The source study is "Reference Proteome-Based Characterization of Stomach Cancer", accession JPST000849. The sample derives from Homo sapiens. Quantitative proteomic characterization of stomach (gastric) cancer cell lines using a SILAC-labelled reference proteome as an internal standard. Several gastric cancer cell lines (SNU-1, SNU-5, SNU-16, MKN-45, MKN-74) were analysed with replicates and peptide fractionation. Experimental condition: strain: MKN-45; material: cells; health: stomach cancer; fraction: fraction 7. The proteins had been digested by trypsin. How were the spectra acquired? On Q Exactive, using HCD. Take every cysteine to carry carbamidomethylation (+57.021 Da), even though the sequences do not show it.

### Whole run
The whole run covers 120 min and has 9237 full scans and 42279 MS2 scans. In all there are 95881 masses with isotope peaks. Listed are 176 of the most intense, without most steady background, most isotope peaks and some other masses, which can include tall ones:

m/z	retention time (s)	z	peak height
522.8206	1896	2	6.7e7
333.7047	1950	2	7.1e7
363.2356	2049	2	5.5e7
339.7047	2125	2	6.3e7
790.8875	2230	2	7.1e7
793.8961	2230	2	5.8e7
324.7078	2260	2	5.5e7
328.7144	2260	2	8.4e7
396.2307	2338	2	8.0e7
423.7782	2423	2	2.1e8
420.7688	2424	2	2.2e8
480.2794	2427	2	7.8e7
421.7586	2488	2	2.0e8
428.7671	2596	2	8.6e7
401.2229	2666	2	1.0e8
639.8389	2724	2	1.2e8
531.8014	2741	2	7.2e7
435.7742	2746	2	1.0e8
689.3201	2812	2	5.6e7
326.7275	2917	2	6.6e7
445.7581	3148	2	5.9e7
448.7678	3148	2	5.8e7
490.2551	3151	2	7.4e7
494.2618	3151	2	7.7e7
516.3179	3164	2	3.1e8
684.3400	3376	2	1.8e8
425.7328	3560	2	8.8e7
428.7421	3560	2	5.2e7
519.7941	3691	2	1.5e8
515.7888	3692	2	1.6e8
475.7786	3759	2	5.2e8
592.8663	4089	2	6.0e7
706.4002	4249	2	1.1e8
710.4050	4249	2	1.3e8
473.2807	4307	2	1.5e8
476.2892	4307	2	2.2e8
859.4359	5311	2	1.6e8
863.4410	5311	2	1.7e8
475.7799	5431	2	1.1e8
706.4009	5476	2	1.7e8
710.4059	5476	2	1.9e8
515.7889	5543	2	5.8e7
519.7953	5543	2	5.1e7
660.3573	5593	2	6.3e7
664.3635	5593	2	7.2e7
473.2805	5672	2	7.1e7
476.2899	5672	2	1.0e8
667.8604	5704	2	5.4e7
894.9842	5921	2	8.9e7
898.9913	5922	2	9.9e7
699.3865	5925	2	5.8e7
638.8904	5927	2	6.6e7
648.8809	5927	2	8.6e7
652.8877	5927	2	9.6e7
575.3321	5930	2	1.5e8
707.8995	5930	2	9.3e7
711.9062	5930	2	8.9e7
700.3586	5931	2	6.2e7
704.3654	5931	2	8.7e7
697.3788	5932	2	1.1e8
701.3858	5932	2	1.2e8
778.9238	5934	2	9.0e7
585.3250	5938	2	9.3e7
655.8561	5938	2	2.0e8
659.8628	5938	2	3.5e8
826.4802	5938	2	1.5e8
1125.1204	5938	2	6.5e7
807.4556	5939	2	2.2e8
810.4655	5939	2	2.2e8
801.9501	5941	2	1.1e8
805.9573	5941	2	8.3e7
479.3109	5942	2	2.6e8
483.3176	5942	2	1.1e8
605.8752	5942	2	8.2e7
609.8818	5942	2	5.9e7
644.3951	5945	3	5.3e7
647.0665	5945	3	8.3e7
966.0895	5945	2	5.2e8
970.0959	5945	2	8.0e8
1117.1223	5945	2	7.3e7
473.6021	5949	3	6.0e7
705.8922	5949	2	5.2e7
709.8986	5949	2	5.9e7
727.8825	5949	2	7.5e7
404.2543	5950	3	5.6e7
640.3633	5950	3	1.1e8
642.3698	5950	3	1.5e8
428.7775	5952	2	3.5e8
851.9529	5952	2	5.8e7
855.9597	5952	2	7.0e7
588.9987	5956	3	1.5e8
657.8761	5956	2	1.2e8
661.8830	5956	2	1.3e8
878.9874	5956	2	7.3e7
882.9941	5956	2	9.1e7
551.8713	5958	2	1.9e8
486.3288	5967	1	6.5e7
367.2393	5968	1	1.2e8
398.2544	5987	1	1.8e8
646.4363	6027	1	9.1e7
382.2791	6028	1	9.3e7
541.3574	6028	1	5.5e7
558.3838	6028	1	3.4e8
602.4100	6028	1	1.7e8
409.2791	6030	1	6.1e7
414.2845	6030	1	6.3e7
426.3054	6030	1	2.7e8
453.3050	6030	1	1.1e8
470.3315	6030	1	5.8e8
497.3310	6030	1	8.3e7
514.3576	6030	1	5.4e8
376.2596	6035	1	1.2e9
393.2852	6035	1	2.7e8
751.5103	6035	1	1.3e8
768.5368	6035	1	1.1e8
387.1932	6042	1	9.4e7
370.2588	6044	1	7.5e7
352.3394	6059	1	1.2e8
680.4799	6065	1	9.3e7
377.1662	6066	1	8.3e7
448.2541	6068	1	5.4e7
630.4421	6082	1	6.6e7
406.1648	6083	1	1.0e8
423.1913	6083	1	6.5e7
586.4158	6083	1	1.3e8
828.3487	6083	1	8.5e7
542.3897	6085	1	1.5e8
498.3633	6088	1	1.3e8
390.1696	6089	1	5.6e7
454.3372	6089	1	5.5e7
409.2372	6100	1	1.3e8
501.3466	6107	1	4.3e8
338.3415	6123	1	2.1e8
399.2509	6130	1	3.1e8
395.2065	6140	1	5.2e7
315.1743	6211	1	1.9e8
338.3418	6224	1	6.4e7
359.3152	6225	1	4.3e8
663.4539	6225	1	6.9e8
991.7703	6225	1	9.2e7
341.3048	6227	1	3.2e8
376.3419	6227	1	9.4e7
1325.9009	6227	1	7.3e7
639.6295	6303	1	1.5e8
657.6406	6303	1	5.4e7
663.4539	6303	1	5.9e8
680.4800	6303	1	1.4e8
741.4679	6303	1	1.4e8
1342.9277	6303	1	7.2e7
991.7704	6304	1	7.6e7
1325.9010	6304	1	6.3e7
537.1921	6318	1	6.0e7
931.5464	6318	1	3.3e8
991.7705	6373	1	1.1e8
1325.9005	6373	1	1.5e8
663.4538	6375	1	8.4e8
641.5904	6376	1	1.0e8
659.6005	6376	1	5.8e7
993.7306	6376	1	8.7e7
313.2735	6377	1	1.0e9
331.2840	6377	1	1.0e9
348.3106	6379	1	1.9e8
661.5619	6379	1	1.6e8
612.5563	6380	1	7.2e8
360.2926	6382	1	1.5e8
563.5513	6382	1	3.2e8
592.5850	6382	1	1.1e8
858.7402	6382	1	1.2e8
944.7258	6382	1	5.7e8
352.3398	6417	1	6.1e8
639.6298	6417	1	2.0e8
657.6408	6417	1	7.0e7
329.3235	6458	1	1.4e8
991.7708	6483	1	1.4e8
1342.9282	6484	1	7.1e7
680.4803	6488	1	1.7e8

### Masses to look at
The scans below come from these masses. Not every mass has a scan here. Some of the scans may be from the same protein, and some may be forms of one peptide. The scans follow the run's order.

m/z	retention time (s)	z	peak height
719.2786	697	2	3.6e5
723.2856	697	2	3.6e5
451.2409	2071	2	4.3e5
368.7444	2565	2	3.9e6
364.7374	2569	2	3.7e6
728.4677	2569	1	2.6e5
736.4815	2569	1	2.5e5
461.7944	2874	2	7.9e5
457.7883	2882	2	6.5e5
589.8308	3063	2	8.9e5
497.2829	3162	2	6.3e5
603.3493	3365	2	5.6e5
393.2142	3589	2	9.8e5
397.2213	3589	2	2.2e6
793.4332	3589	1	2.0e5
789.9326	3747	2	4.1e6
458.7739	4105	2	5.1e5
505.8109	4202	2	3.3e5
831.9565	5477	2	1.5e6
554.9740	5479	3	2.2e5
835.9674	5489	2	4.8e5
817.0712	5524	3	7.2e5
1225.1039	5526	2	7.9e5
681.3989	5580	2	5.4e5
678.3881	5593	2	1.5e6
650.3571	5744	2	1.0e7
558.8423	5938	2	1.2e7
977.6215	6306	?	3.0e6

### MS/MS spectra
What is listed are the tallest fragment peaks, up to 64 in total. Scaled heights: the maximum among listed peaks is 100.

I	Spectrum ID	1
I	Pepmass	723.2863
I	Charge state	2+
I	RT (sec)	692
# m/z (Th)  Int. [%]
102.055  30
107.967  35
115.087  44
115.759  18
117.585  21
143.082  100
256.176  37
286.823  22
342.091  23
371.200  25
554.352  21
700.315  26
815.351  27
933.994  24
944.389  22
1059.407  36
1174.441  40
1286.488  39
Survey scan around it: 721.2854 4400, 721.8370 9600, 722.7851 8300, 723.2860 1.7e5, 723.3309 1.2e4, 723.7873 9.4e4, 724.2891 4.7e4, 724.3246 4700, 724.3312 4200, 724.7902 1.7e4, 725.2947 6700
Call: AAEDDEDDDVDTK(+8)
Posterior probability: 99%
Explained peaks: 143.082 (b2), 115.087 (a2), 1174.441 (y10), 1286.488 (y11-17), 256.176 (y2), 1059.407 (y9), 102.055 (Imm-E), 815.351 (y7), 700.315 (y6), 371.200 (y3), 944.389 (y8)

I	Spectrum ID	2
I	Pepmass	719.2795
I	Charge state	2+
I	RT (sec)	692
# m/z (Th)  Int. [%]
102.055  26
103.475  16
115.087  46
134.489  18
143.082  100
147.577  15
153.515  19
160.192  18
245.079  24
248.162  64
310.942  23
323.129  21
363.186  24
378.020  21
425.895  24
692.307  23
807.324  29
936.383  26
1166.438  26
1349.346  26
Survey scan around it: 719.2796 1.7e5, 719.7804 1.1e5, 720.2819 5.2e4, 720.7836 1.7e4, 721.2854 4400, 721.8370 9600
Compared with scan 1, this peptide measures about 8.01 Da lighter. Shared peaks include scan 1's b2. Shifted by that mass: that scan's y2 to 248.162, y3 to 363.186, y6 to 692.307, y8 to 936.383, y10 to 1166.438.
Call: AAEDDEDDDVDTK
Posterior probability: 99%
Explained peaks: 143.082 (b2), 248.162 (y2), 115.087 (a2), 102.055 (Imm-E), 1166.438 (y10), 936.383 (y8), 245.079 (int(ED)), 363.186 (y3), 692.307 (y6)

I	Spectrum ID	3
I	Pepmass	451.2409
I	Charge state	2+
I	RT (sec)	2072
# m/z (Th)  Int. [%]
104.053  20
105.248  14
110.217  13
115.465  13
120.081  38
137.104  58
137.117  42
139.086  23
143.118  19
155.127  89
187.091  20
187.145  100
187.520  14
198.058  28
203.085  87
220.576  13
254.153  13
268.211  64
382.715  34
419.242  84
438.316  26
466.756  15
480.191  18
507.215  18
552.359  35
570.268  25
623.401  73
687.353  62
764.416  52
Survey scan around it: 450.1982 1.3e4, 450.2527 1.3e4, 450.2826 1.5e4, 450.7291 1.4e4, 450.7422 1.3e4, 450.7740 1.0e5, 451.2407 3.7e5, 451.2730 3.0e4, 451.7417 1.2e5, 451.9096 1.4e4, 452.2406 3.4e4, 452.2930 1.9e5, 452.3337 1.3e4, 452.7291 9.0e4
Call: M(ox)MANGILK(+8)
Posterior probability: 75%
Competing matches: MM(ox)ANGILK(+8) [25%]
Explained peaks for the first candidate: 155.127 (y1), 419.242 (precursor-64^2+), 623.401 (y6), 268.211 (y2), 137.117 (y1-18), 552.359 (y5), 438.316 (y4), 570.268 (b6-64), 104.053 (Imm-M)

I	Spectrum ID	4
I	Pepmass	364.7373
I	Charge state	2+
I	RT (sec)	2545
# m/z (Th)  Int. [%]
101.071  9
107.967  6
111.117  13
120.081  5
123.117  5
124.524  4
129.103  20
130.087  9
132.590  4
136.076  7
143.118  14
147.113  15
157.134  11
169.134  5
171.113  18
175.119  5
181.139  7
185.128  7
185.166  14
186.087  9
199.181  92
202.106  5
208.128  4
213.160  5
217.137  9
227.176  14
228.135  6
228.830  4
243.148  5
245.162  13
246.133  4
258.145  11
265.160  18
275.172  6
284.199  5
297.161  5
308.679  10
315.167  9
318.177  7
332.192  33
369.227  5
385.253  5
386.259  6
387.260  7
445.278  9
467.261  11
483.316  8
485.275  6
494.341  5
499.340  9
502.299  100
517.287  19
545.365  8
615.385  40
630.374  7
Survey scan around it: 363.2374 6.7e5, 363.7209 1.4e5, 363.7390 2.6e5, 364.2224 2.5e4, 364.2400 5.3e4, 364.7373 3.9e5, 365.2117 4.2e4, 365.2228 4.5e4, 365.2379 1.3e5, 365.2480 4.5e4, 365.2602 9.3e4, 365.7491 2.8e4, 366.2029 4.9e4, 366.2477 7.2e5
Call: LLGLGQK
Posterior probability: 98%
Explained peaks: 502.299 (y5), 199.181 (a2), 615.385 (y6), 332.192 (y3), 129.103 (y1-18), 171.113 (int(LG)), 147.113 (y1), 143.118 (int(LG-28)), 227.176 (b2), 258.145 (y2-17), 445.278 (y4), 186.087 (int(GQ)), 315.167 (y3-17), 101.071 (Imm-Q), 130.087 (y1-17), 275.172 (y2), 228.135 (int(GLG)), 485.275 (y5-17), 284.199 (b3)

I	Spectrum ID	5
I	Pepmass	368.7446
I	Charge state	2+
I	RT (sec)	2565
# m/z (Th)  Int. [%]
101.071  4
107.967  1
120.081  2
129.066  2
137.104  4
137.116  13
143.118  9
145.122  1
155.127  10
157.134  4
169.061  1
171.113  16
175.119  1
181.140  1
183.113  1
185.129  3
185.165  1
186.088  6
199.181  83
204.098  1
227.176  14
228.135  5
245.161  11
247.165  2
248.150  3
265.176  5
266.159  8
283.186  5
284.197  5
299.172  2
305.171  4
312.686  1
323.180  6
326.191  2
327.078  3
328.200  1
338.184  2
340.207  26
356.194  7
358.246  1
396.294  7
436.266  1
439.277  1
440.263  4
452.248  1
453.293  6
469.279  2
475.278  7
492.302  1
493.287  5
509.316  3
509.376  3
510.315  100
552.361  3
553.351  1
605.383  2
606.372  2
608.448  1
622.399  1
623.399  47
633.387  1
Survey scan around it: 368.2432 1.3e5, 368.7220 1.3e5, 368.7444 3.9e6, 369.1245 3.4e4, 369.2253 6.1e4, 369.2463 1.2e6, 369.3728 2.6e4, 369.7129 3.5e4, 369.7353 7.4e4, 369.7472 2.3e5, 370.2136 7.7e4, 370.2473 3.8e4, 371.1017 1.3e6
Compared with scan 4, this peptide measures about 8.01 Da heavier. Shared peaks include scan 4's b2 and b3. Moved by the same mass: scan 4's y1 to 155.127, y2 to 283.186, y3 to 340.207, y4 to 453.293, y5 to 510.315.
Call: LLGLGQK(+8)
Posterior probability: 99%
Explained peaks: 510.315 (y5), 199.181 (a2), 623.399 (y6), 340.207 (y3), 171.113 (int(LG)), 227.176 (b2), 137.116 (y1-18), 155.127 (y1), 143.118 (int(LG-28)), 266.159 (y2-17), 356.194 (int(GLGQ)), 186.088 (int(GQ)), 453.293 (y4), 323.180 (y3-17), 284.197 (b3), 283.186 (y2), 493.287 (y5-17), 265.176 (y2-18), 228.135 (int(GLG)), 101.071 (Imm-Q), 299.172 (int(LGQ)), 606.372 (y6-17), 436.266 (y4-17)

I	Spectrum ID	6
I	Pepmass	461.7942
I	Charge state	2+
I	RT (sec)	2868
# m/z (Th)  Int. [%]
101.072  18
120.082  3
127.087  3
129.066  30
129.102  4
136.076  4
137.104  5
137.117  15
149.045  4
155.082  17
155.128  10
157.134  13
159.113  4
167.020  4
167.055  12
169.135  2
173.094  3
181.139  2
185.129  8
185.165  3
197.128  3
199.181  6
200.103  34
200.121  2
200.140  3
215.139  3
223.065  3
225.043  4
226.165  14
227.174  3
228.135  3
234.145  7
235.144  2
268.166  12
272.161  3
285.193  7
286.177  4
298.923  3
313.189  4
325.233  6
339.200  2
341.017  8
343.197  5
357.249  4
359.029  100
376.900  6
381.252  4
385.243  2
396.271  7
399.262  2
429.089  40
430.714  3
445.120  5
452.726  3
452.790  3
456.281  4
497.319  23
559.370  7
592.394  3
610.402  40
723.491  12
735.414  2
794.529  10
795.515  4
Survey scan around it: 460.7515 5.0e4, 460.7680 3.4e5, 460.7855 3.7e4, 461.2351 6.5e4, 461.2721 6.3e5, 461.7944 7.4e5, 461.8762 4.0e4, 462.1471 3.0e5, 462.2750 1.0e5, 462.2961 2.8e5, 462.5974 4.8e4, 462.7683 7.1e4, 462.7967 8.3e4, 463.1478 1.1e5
Call: GAALITAVAK(+8)
Posterior probability: 99%
Explained peaks: 610.402 (y6), 200.103 (b3), 129.066 (b2), 497.319 (y5), 101.072 (a2), 137.117 (y1-18), 226.165 (y2), 268.166 (int(ITA-18)), 723.491 (y7), 794.529 (y8), 155.128 (y1), 396.271 (y4), 285.193 (a4), 325.233 (y3), 343.197 (int(TAVA)), 313.189 (b4), 286.177 (int(ITA)), 452.790 (precursor-18^2+), 272.161 (int(TAV)), 592.394 (y6-18), 399.262 (int(ALIT)), 385.243 (int(ITAV))

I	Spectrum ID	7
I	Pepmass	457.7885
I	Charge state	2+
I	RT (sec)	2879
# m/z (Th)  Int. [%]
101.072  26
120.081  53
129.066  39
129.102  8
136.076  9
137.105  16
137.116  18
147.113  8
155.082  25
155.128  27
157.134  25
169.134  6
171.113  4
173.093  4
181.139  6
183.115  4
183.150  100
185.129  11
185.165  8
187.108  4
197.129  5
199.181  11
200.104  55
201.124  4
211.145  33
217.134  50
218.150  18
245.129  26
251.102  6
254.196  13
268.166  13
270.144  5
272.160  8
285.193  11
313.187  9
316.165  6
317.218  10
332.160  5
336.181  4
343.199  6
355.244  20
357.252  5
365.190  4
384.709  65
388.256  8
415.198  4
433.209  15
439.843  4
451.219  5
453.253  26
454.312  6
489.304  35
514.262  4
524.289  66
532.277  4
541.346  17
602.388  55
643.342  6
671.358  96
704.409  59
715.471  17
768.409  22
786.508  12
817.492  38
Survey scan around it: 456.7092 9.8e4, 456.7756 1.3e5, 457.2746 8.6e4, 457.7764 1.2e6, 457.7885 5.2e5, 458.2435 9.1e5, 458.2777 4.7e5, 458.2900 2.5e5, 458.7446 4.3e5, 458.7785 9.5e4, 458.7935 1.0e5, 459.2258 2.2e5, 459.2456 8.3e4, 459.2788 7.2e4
Compared with scan 6, the neutral mass is about 8.01 Da lighter. Shared peaks include scan 6's b2, b3 and b4. Shifted by that mass: that scan's y1 to 147.113, y2 to 218.150, y3 to 317.218, y4 to 388.256, y5 to 489.304.
Call: GAALITAVAK
Posterior probability: 99%
Explained peaks: 602.388 (y6), 200.104 (b3), 129.066 (b2), 489.304 (y5), 101.072 (a2), 218.150 (y2), 715.471 (y7), 786.508 (y8), 285.193 (a4), 317.218 (y3), 313.187 (b4), 147.113 (y1), 388.256 (y4), 129.102 (y1-18), 272.160 (int(TAV)), 343.199 (int(TAVA)), 201.124 (y2-17)

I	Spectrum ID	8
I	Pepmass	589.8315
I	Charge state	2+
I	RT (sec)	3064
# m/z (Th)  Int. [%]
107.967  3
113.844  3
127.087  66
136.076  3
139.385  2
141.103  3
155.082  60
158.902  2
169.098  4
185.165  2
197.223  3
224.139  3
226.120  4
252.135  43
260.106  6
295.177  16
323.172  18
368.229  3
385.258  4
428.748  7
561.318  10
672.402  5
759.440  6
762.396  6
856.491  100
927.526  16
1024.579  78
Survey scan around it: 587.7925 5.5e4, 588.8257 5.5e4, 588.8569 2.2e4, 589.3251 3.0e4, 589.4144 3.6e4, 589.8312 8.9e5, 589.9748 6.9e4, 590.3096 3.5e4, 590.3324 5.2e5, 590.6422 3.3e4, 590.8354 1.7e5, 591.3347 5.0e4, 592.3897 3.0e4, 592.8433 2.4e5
Call: GPPAPSSSLPIR
Posterior probability: 99%
Explained peaks: 856.491 (y8), 1024.579 (y10), 127.087 (a2), 155.082 (b2), 252.135 (b3), 323.172 (b4), 927.526 (y9), 295.177 (a4), 561.318 (y11^2+), 428.748 (y8^2+), 759.440 (y7), 672.402 (y6), 169.098 (int(PA)), 385.258 (y3), 224.139 (a3), 141.103 (int(PA-28)), 368.229 (y3-17)

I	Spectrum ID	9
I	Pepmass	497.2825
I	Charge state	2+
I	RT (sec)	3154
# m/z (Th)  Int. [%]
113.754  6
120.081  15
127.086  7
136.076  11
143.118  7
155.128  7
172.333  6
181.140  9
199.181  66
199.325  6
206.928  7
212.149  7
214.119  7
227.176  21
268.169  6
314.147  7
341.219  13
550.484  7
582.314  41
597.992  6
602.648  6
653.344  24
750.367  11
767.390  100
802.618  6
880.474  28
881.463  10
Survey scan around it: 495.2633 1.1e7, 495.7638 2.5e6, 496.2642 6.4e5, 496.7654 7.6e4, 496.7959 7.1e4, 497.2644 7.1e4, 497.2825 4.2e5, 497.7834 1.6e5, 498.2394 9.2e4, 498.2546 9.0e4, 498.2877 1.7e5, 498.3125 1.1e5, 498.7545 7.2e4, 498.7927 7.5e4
Call: ILNAGAWSR(+6)
Posterior probability: 99%
Explained peaks: 767.390 (y7), 199.181 (a2), 582.314 (y5), 880.474 (y8), 653.344 (y6), 227.176 (b2), 341.219 (b3), 750.367 (y7-17), 181.140 (y1), 314.147 (int(NAGA)), 268.169 (y2)

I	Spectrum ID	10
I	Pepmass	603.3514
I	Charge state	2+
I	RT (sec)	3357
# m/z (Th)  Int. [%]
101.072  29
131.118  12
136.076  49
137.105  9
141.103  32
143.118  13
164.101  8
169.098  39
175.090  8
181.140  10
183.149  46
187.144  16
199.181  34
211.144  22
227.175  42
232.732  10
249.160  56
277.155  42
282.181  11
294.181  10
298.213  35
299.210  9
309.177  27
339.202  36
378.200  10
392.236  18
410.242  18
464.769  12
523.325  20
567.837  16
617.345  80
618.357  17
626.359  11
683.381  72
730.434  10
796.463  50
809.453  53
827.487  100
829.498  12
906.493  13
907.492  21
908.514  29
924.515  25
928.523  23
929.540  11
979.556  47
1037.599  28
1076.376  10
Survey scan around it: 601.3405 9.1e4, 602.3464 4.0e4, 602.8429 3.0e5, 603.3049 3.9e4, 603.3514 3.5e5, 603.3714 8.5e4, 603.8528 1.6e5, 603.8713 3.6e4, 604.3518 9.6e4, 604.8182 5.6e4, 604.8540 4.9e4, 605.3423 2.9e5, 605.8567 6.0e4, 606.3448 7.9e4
Call: APLQLGPSSSIK(+8)
Posterior probability: 99%
Explained peaks: 683.381 (y7), 796.463 (y8), 169.098 (b2), 339.202 (int(PLQ)), 141.103 (a2), 101.072 (Imm-Q), 1037.599 (y10), 924.515 (y9), 907.492 (y9-17), 523.325 (b5), 392.236 (b4-18), 410.242 (b4), 567.837 (y11^2+), 282.181 (b3), 626.359 (y6)

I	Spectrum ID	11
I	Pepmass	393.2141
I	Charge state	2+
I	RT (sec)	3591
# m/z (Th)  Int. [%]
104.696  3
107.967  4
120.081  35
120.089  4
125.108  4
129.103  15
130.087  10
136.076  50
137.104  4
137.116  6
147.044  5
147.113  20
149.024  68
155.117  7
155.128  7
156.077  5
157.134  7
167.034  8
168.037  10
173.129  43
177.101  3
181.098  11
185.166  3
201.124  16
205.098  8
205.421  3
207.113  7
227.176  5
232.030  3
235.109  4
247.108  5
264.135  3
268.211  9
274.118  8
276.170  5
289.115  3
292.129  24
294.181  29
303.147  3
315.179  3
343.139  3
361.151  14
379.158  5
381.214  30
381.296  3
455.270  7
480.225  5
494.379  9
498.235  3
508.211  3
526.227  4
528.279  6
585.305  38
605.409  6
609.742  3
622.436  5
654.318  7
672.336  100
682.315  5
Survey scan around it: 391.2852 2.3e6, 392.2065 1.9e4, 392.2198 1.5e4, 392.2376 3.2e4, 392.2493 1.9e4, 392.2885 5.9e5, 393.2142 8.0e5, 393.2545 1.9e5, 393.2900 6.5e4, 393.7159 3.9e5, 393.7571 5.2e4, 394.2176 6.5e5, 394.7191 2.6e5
Call: LSGFSFK
Posterior probability: 99%
Explained peaks: 672.336 (y6), 173.129 (a2), 585.305 (y5), 120.081 (Imm-F), 381.214 (y3), 294.181 (y2), 292.129 (int(SGF)), 147.113 (y1), 201.124 (b2), 129.103 (y1-18), 130.087 (y1-17), 205.098 (int(GF)), 274.118 (int(SGF-18)), 207.113 (int(FS-28)), 528.279 (y4), 276.170 (y2-18), 235.109 (int(FS)), 177.101 (int(GF-28))

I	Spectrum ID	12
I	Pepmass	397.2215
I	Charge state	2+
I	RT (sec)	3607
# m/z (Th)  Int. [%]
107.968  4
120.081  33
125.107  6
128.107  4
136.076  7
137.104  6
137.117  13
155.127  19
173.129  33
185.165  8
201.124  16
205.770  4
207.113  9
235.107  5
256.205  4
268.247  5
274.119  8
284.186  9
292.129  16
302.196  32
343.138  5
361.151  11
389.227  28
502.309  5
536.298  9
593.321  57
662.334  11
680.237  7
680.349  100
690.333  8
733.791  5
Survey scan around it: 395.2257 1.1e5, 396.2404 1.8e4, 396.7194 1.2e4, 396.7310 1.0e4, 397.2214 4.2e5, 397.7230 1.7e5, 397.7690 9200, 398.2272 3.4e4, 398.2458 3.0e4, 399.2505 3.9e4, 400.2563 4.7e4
Against scan 11, this peptide measures about 8.01 Da heavier. The peaks in common include scan 11's b2. Shifted by that mass: scan 11's y1 to 155.127, y2 to 302.196, y3 to 389.227, y4 to 536.298, y5 to 593.321.
Call: LSGFSFK(+8)
Posterior probability: 99%
Explained peaks: 680.349 (y6), 593.321 (y5), 173.129 (a2), 120.081 (Imm-F), 302.196 (y2), 389.227 (y3), 155.127 (y1), 201.124 (b2), 292.129 (int(SGF)), 137.117 (y1-18), 662.334 (y6-18), 284.186 (y2-18), 536.298 (y4), 207.113 (int(FS-28)), 274.119 (int(SGF-18)), 235.107 (int(FS))

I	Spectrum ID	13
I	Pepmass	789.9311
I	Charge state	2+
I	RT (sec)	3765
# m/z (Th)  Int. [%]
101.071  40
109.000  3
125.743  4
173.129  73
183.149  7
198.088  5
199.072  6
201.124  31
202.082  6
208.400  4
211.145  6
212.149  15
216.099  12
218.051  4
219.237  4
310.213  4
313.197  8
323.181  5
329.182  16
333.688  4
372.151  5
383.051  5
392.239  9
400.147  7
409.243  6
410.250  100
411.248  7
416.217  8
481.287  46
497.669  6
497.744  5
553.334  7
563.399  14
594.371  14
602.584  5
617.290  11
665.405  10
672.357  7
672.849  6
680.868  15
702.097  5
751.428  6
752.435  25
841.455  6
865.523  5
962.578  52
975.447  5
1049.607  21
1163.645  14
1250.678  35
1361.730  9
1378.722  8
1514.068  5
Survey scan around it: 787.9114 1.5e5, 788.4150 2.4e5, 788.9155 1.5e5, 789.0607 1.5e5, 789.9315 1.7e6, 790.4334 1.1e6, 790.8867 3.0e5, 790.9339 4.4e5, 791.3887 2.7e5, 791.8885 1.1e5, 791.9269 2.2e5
Call: TVQSNSPISALAPTGK(+8)
Posterior probability: 99%
Explained peaks: 410.250 (y4), 173.129 (a2), 962.578 (y10), 481.287 (y5), 101.071 (Imm-Q), 1250.678 (y13), 201.124 (b2), 752.435 (y8), 1049.607 (y11), 329.182 (b3), 212.149 (y2), 680.868 (y14-18^2+), 594.371 (y6), 1163.645 (y12), 216.099 (int(QS)), 617.290 (b6), 665.405 (y7), 392.239 (y4-18), 1361.730 (y14-17), 313.197 (y3), 1378.722 (y14), 416.217 (b4), 553.334 (int(PISALA)), 183.149 (int(PI-28)), 202.082 (int(SN)), 211.145 (int(PI)), 198.088 (int(QS-18)), 865.523 (y9)

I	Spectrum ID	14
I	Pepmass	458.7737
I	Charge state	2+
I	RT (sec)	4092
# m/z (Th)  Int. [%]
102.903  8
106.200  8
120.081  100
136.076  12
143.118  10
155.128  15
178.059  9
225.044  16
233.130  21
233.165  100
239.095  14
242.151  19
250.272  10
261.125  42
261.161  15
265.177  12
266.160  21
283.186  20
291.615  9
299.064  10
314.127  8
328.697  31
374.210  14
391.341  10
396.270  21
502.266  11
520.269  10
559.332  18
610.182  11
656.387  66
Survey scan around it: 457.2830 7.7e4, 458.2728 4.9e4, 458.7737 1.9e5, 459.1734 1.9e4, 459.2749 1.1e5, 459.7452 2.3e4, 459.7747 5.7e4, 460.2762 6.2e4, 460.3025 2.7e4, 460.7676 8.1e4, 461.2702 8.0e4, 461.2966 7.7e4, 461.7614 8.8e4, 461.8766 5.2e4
Call: LFPYIQK(+8)
Posterior probability: 99%
Explained peaks: 120.081 (Imm-F), 233.165 (a2), 656.387 (y5), 261.125 (int(PY)), 328.697 (y5^2+), 266.160 (y2-17), 233.130 (int(PY-28)), 396.270 (y3), 283.186 (y2), 242.151 (int(IQ)), 559.332 (y4), 261.161 (b2), 155.128 (y1), 374.210 (int(PYI)), 265.177 (y2-18), 136.076 (Imm-Y), 502.266 (int(PYIQ))

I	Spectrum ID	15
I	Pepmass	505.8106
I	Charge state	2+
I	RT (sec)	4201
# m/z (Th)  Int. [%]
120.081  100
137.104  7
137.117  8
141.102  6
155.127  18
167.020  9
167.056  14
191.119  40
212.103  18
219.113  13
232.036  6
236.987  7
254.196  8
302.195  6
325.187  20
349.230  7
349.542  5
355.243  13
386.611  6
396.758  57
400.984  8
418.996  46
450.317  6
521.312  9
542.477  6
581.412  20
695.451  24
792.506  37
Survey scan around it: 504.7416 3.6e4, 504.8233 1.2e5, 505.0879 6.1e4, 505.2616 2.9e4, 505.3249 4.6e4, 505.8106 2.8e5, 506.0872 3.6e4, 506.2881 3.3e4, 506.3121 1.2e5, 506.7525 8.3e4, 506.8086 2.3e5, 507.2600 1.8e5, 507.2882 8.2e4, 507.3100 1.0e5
Call: FAPNLITVK(+8)
Posterior probability: 99%
Explained peaks: 120.081 (Imm-F), 396.758 (y7^2+), 191.119 (a2), 792.506 (y7), 695.451 (y6), 325.187 (int(PNL)), 581.412 (y5), 212.103 (int(PN)), 155.127 (y1), 355.243 (y3), 219.113 (b2), 137.117 (y1-18), 254.196 (y2), 450.317 (y4-18)

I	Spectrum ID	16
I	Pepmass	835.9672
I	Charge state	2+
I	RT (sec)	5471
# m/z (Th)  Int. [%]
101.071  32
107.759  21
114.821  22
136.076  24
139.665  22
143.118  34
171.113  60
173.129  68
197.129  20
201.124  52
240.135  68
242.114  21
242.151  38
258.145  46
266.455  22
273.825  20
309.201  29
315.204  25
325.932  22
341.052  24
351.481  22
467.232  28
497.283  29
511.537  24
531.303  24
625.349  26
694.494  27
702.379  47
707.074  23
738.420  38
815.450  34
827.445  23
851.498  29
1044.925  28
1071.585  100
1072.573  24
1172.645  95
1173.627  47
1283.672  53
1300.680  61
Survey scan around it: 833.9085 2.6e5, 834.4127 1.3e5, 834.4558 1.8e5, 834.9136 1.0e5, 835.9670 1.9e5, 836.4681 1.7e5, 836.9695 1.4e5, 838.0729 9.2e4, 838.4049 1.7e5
Call: AVSIQTGYLIQSTGPK(+8)
Posterior probability: 99%
Explained peaks: 1071.585 (y10), 1172.645 (y11), 173.129 (int(SI-28)), 240.135 (b3-18), 1300.680 (y12), 171.113 (b2), 1283.672 (y12-17), 201.124 (int(SI)), 258.145 (b3), 242.151 (int(IQ)), 738.420 (y7), 143.118 (a2), 101.071 (Imm-Q), 497.283 (y5), 309.201 (y3), 851.498 (y8), 625.349 (y6), 136.076 (Imm-Y), 827.445 (precursor-17^2+)

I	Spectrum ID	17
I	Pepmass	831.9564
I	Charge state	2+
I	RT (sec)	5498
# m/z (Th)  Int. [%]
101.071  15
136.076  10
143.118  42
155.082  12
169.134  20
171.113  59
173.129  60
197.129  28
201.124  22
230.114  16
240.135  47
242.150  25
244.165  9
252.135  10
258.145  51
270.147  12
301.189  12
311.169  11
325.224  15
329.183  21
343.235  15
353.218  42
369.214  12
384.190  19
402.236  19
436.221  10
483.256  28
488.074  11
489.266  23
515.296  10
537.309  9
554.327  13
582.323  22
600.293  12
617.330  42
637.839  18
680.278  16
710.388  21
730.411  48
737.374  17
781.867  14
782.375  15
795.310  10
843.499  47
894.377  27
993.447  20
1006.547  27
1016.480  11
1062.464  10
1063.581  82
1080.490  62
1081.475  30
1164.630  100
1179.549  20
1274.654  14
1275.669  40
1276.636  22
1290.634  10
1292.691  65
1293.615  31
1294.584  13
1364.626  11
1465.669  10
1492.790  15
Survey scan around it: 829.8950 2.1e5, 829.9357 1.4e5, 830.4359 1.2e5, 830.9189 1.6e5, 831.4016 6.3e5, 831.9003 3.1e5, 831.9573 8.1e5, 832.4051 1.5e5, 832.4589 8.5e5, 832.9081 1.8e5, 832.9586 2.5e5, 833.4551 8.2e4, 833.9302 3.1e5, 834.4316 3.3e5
Against scan 16, the neutral mass is about 8.02 Da lighter. Shared peaks include that scan's b2 and b3. Moved by the same mass: that scan's y5 to 489.266, y6 to 617.330, y7 to 730.411, y10 to 1063.581, y11 to 1164.630.
Call: AVSIQTGYLIQSTGPK
Posterior probability: 99%
Explained peaks: 1164.630 (y11), 1063.581 (y10), 1292.691 (y12), 173.129 (int(SI-28)), 171.113 (b2), 258.145 (b3), 730.411 (y7), 843.499 (y8), 240.135 (b3-18), 143.118 (a2), 617.330 (y6), 353.218 (b4-18), 1275.669 (y12-17), 1006.547 (y9), 242.150 (int(IQ)), 489.266 (y5), 201.124 (int(SI)), 582.323 (b6-18), 329.183 (int(SIQ)), 402.236 (y4), 637.839 (y12-18^2+), 230.114 (int(QT)), 1492.790 (y14), 101.071 (Imm-Q), 1274.654 (y12-18), 155.082 (int(GP)), 600.293 (y6-17), 301.189 (y3), 136.076 (Imm-Y), 244.165 (y2)

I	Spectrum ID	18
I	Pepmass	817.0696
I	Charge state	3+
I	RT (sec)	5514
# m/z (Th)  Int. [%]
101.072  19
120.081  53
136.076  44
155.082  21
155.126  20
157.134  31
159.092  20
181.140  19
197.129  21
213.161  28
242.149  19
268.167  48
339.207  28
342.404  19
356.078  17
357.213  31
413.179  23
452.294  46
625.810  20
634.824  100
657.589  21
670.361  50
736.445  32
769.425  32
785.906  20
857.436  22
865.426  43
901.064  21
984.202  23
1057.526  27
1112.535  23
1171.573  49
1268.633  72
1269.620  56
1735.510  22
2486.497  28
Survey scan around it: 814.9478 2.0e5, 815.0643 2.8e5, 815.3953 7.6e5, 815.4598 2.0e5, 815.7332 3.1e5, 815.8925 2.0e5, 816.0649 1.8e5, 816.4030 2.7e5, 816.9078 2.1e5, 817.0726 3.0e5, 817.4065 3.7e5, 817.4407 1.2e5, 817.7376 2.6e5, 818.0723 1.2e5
Call: ATLVESSTSGFTPGGGGSSVSMIASR(+6)
Posterior probability: 90%
Explained peaks: 634.824 (y14^2+), 1268.633 (y14), 120.081 (Imm-F), 670.361 (y6), 1171.573 (y13), 268.167 (y2), 452.294 (y4), 769.425 (y7), 213.161 (int(LV)), 339.207 (y3), 1057.526 (y11), 413.179 (int(PGGGGS)), 155.082 (b2-18), 625.810 (y14-18^2+), 181.140 (y1)

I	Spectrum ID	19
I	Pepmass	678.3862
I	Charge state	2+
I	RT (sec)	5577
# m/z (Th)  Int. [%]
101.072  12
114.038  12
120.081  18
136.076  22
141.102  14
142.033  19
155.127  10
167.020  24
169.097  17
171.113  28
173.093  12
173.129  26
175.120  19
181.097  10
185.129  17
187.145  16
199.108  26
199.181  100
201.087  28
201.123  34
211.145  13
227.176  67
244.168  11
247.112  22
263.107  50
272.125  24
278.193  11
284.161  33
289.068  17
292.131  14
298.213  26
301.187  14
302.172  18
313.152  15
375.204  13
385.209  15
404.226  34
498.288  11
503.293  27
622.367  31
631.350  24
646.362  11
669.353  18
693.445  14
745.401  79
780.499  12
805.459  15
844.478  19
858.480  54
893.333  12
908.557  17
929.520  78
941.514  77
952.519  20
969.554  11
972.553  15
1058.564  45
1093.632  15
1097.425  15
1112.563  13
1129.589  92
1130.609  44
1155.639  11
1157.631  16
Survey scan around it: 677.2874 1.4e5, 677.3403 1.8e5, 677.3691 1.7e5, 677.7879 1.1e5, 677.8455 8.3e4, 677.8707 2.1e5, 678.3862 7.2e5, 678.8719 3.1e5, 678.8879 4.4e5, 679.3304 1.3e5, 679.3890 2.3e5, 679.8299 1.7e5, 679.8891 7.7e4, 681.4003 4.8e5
Call: LLAEALNQVTQR
Posterior probability: 99%
Explained peaks: 199.181 (a2), 1129.589 (y10), 745.401 (y6), 929.520 (y8), 227.176 (b2), 858.480 (y7), 1058.564 (y9), 404.226 (y3), 201.123 (int(VT)), 201.087 (int(AE)), 503.293 (y4), 298.213 (b3), 173.129 (int(VT-28)), 631.350 (y5), 272.125 (int(AEA)), 175.120 (y1), 185.129 (int(LA)), 385.209 (int(LAEA)), 1112.563 (y10-17), 101.072 (Imm-Q), 173.093 (int(AE-28)), 498.288 (b5)

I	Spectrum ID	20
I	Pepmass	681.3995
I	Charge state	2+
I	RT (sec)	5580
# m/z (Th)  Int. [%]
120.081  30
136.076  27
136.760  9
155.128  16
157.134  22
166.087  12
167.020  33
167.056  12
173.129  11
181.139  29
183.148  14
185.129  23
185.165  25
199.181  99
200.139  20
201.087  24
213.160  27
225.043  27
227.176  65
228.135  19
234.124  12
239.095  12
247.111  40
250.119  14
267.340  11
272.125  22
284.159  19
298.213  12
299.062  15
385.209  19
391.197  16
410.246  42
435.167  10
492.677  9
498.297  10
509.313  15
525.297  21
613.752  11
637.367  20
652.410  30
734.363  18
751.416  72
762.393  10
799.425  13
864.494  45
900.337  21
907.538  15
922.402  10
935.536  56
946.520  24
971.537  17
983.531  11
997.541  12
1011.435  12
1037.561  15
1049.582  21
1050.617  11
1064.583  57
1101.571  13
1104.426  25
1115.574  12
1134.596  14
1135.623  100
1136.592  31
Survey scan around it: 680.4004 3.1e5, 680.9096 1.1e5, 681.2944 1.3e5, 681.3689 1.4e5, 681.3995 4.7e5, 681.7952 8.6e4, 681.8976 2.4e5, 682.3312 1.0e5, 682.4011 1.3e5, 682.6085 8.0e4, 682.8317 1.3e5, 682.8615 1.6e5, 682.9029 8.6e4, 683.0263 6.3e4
Against scan 19, the neutral mass is about 6.03 Da heavier. The peaks in common include that scan's b2, b3 and b5. Moved by the same mass: that scan's y3 to 410.246, y4 to 509.313, y5 to 637.367, y6 to 751.416, y7 to 864.494.
Call: LLAEALNQVTQR(+6)
Posterior probability: 99%
Explained peaks: 1135.623 (y10), 199.181 (a2), 751.416 (y6), 227.176 (b2), 1064.583 (y9), 935.536 (y8), 864.494 (y7), 410.246 (y3), 181.139 (y1), 201.087 (int(AE)), 185.129 (int(LA)), 157.134 (int(LA-28)), 272.125 (int(AEA)), 200.139 (int(LN-28)), 637.367 (y5), 228.135 (int(LN)), 385.209 (int(LAEA)), 509.313 (y4), 298.213 (b3), 498.297 (b5)

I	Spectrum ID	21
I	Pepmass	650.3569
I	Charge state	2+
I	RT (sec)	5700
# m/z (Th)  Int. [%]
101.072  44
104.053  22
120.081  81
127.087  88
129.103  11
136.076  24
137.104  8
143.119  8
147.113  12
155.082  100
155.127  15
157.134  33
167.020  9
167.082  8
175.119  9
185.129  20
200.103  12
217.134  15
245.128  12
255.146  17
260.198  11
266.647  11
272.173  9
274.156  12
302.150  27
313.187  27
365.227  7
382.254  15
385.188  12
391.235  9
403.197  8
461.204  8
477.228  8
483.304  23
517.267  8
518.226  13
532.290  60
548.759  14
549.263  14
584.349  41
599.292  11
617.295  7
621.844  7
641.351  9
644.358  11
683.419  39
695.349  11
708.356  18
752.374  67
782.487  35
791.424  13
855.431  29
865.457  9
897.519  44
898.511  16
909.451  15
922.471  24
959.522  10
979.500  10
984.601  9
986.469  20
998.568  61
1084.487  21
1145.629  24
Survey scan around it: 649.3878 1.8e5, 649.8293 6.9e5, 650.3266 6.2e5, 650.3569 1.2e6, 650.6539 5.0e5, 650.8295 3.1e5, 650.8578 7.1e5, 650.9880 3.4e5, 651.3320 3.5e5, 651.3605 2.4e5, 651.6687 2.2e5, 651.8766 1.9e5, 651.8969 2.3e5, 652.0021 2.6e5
Call: GPFTDVVTTNLK(+8)
Posterior probability: 99%
Explained peaks: 155.082 (b2), 127.087 (a2), 120.081 (Imm-F), 998.568 (y9), 897.519 (y8), 584.349 (y5), 683.419 (y6), 782.487 (y7), 302.150 (b3), 1145.629 (y10), 483.304 (y4), 155.127 (y1), 382.254 (y3), 217.134 (int(PF-28)), 518.226 (b5), 274.156 (a3), 245.128 (int(PF)), 385.188 (b4-18), 641.351 (precursor-18^2+), 461.204 (int(PFTD)), 403.197 (b4), 617.295 (b6), 365.227 (y3-17), 621.844 (y11^2+)

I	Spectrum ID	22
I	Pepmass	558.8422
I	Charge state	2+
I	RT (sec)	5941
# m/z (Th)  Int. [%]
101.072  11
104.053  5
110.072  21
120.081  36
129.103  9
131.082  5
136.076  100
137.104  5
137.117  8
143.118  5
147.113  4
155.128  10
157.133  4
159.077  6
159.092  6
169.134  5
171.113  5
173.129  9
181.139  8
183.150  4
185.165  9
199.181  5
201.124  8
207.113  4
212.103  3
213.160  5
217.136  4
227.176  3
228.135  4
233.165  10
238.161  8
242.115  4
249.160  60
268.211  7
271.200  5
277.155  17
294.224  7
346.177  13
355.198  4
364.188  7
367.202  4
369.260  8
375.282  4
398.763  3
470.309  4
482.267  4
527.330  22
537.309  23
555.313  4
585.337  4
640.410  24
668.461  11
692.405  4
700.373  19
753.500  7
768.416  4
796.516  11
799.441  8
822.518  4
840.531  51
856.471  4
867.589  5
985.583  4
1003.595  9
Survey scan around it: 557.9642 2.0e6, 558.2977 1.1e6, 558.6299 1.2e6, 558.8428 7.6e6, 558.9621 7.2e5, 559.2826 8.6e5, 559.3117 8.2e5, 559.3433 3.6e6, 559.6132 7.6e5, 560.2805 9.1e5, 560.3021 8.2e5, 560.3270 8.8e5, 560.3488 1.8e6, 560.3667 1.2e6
Call: LYSILGTTLK(+8)
Posterior probability: 99%
Explained peaks: 136.076 (Imm-Y), 249.160 (a2), 840.531 (y8), 640.410 (y6), 527.330 (y5), 277.155 (b2), 346.177 (b3-18), 155.128 (y1), 1003.595 (y9), 173.129 (int(SI-28)), 137.117 (y1-18), 201.124 (int(SI)), 369.260 (y3), 753.500 (y7), 364.188 (b3), 268.211 (y2), 159.077 (int(GT)), 131.082 (int(GT-28)), 199.181 (int(IL-28)), 171.113 (int(LG)), 143.118 (int(LG-28)), 470.309 (y4), 822.518 (y8-18), 985.583 (y9-18), 227.176 (int(IL))

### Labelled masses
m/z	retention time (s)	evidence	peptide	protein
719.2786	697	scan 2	AAEDDEDDDVDTK	PTMA
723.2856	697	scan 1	AAEDDEDDDVDTK(+8)	PTMA
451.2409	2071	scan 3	M(ox)MANGILK(+8) (site uncertain)	AHCY
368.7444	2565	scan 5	LLGLGQK(+8)	NASP
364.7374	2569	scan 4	LLGLGQK	NASP
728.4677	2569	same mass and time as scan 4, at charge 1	LLGLGQK	NASP
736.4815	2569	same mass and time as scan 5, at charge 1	LLGLGQK(+8)	NASP
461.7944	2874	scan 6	GAALITAVAK(+8)	HKDC1
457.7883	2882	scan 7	GAALITAVAK	HKDC1
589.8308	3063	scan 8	GPPAPSSSLPIR	CTDP1
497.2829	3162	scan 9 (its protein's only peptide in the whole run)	ILNAGAWSR(+6)	CUL5 (rests on one peptide)
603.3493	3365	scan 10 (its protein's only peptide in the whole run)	APLQLGPSSSIK(+8)	MYO15B (rests on one peptide)
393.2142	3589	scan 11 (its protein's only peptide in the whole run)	LSGFSFK	MARCKS (rests on one peptide)
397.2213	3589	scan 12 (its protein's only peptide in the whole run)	LSGFSFK(+8)	MARCKS (rests on one peptide)
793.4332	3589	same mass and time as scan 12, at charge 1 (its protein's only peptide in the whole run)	LSGFSFK(+8)	MARCKS (rests on one peptide)
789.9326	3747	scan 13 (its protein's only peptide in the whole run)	TVQSNSPISALAPTGK(+8)	VAPB (rests on one peptide)
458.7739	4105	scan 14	LFPYIQK(+8)	HEATR1
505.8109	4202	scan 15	FAPNLITVK(+8)	CTDP1
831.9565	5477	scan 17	AVSIQTGYLIQSTGPK	STARD10
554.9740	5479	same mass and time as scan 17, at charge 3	AVSIQTGYLIQSTGPK	STARD10
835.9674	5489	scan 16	AVSIQTGYLIQSTGPK(+8)	STARD10
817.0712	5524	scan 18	ATLVESSTSGFTPGGGGSSVSMIASR(+6)	NASP
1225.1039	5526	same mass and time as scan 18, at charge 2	ATLVESSTSGFTPGGGGSSVSMIASR(+6)	NASP
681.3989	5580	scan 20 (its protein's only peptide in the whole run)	LLAEALNQVTQR(+6)	PRKCD (rests on one peptide)
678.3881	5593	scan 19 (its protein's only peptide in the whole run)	LLAEALNQVTQR	PRKCD (rests on one peptide)
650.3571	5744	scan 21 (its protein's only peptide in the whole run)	GPFTDVVTTNLK(+8)	VAPA (or a close relative) (rests on one peptide)
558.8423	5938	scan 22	LYSILGTTLK(+8)	WDR1
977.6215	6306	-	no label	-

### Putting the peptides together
- Scans 4, 5 and 18: 2 peptides of Nuclear autoantigenic sperm protein (NASP, P49321). These scans cover residues 46-52 and 672-697 of its 788 residues.
- Scans 8 and 15: 2 peptides of RNA polymerase II subunit A C-terminal domain phosphatase (CTDP1, Q9Y5B0). These scans cover residues 310-318 and 788-799 of its 961 residues.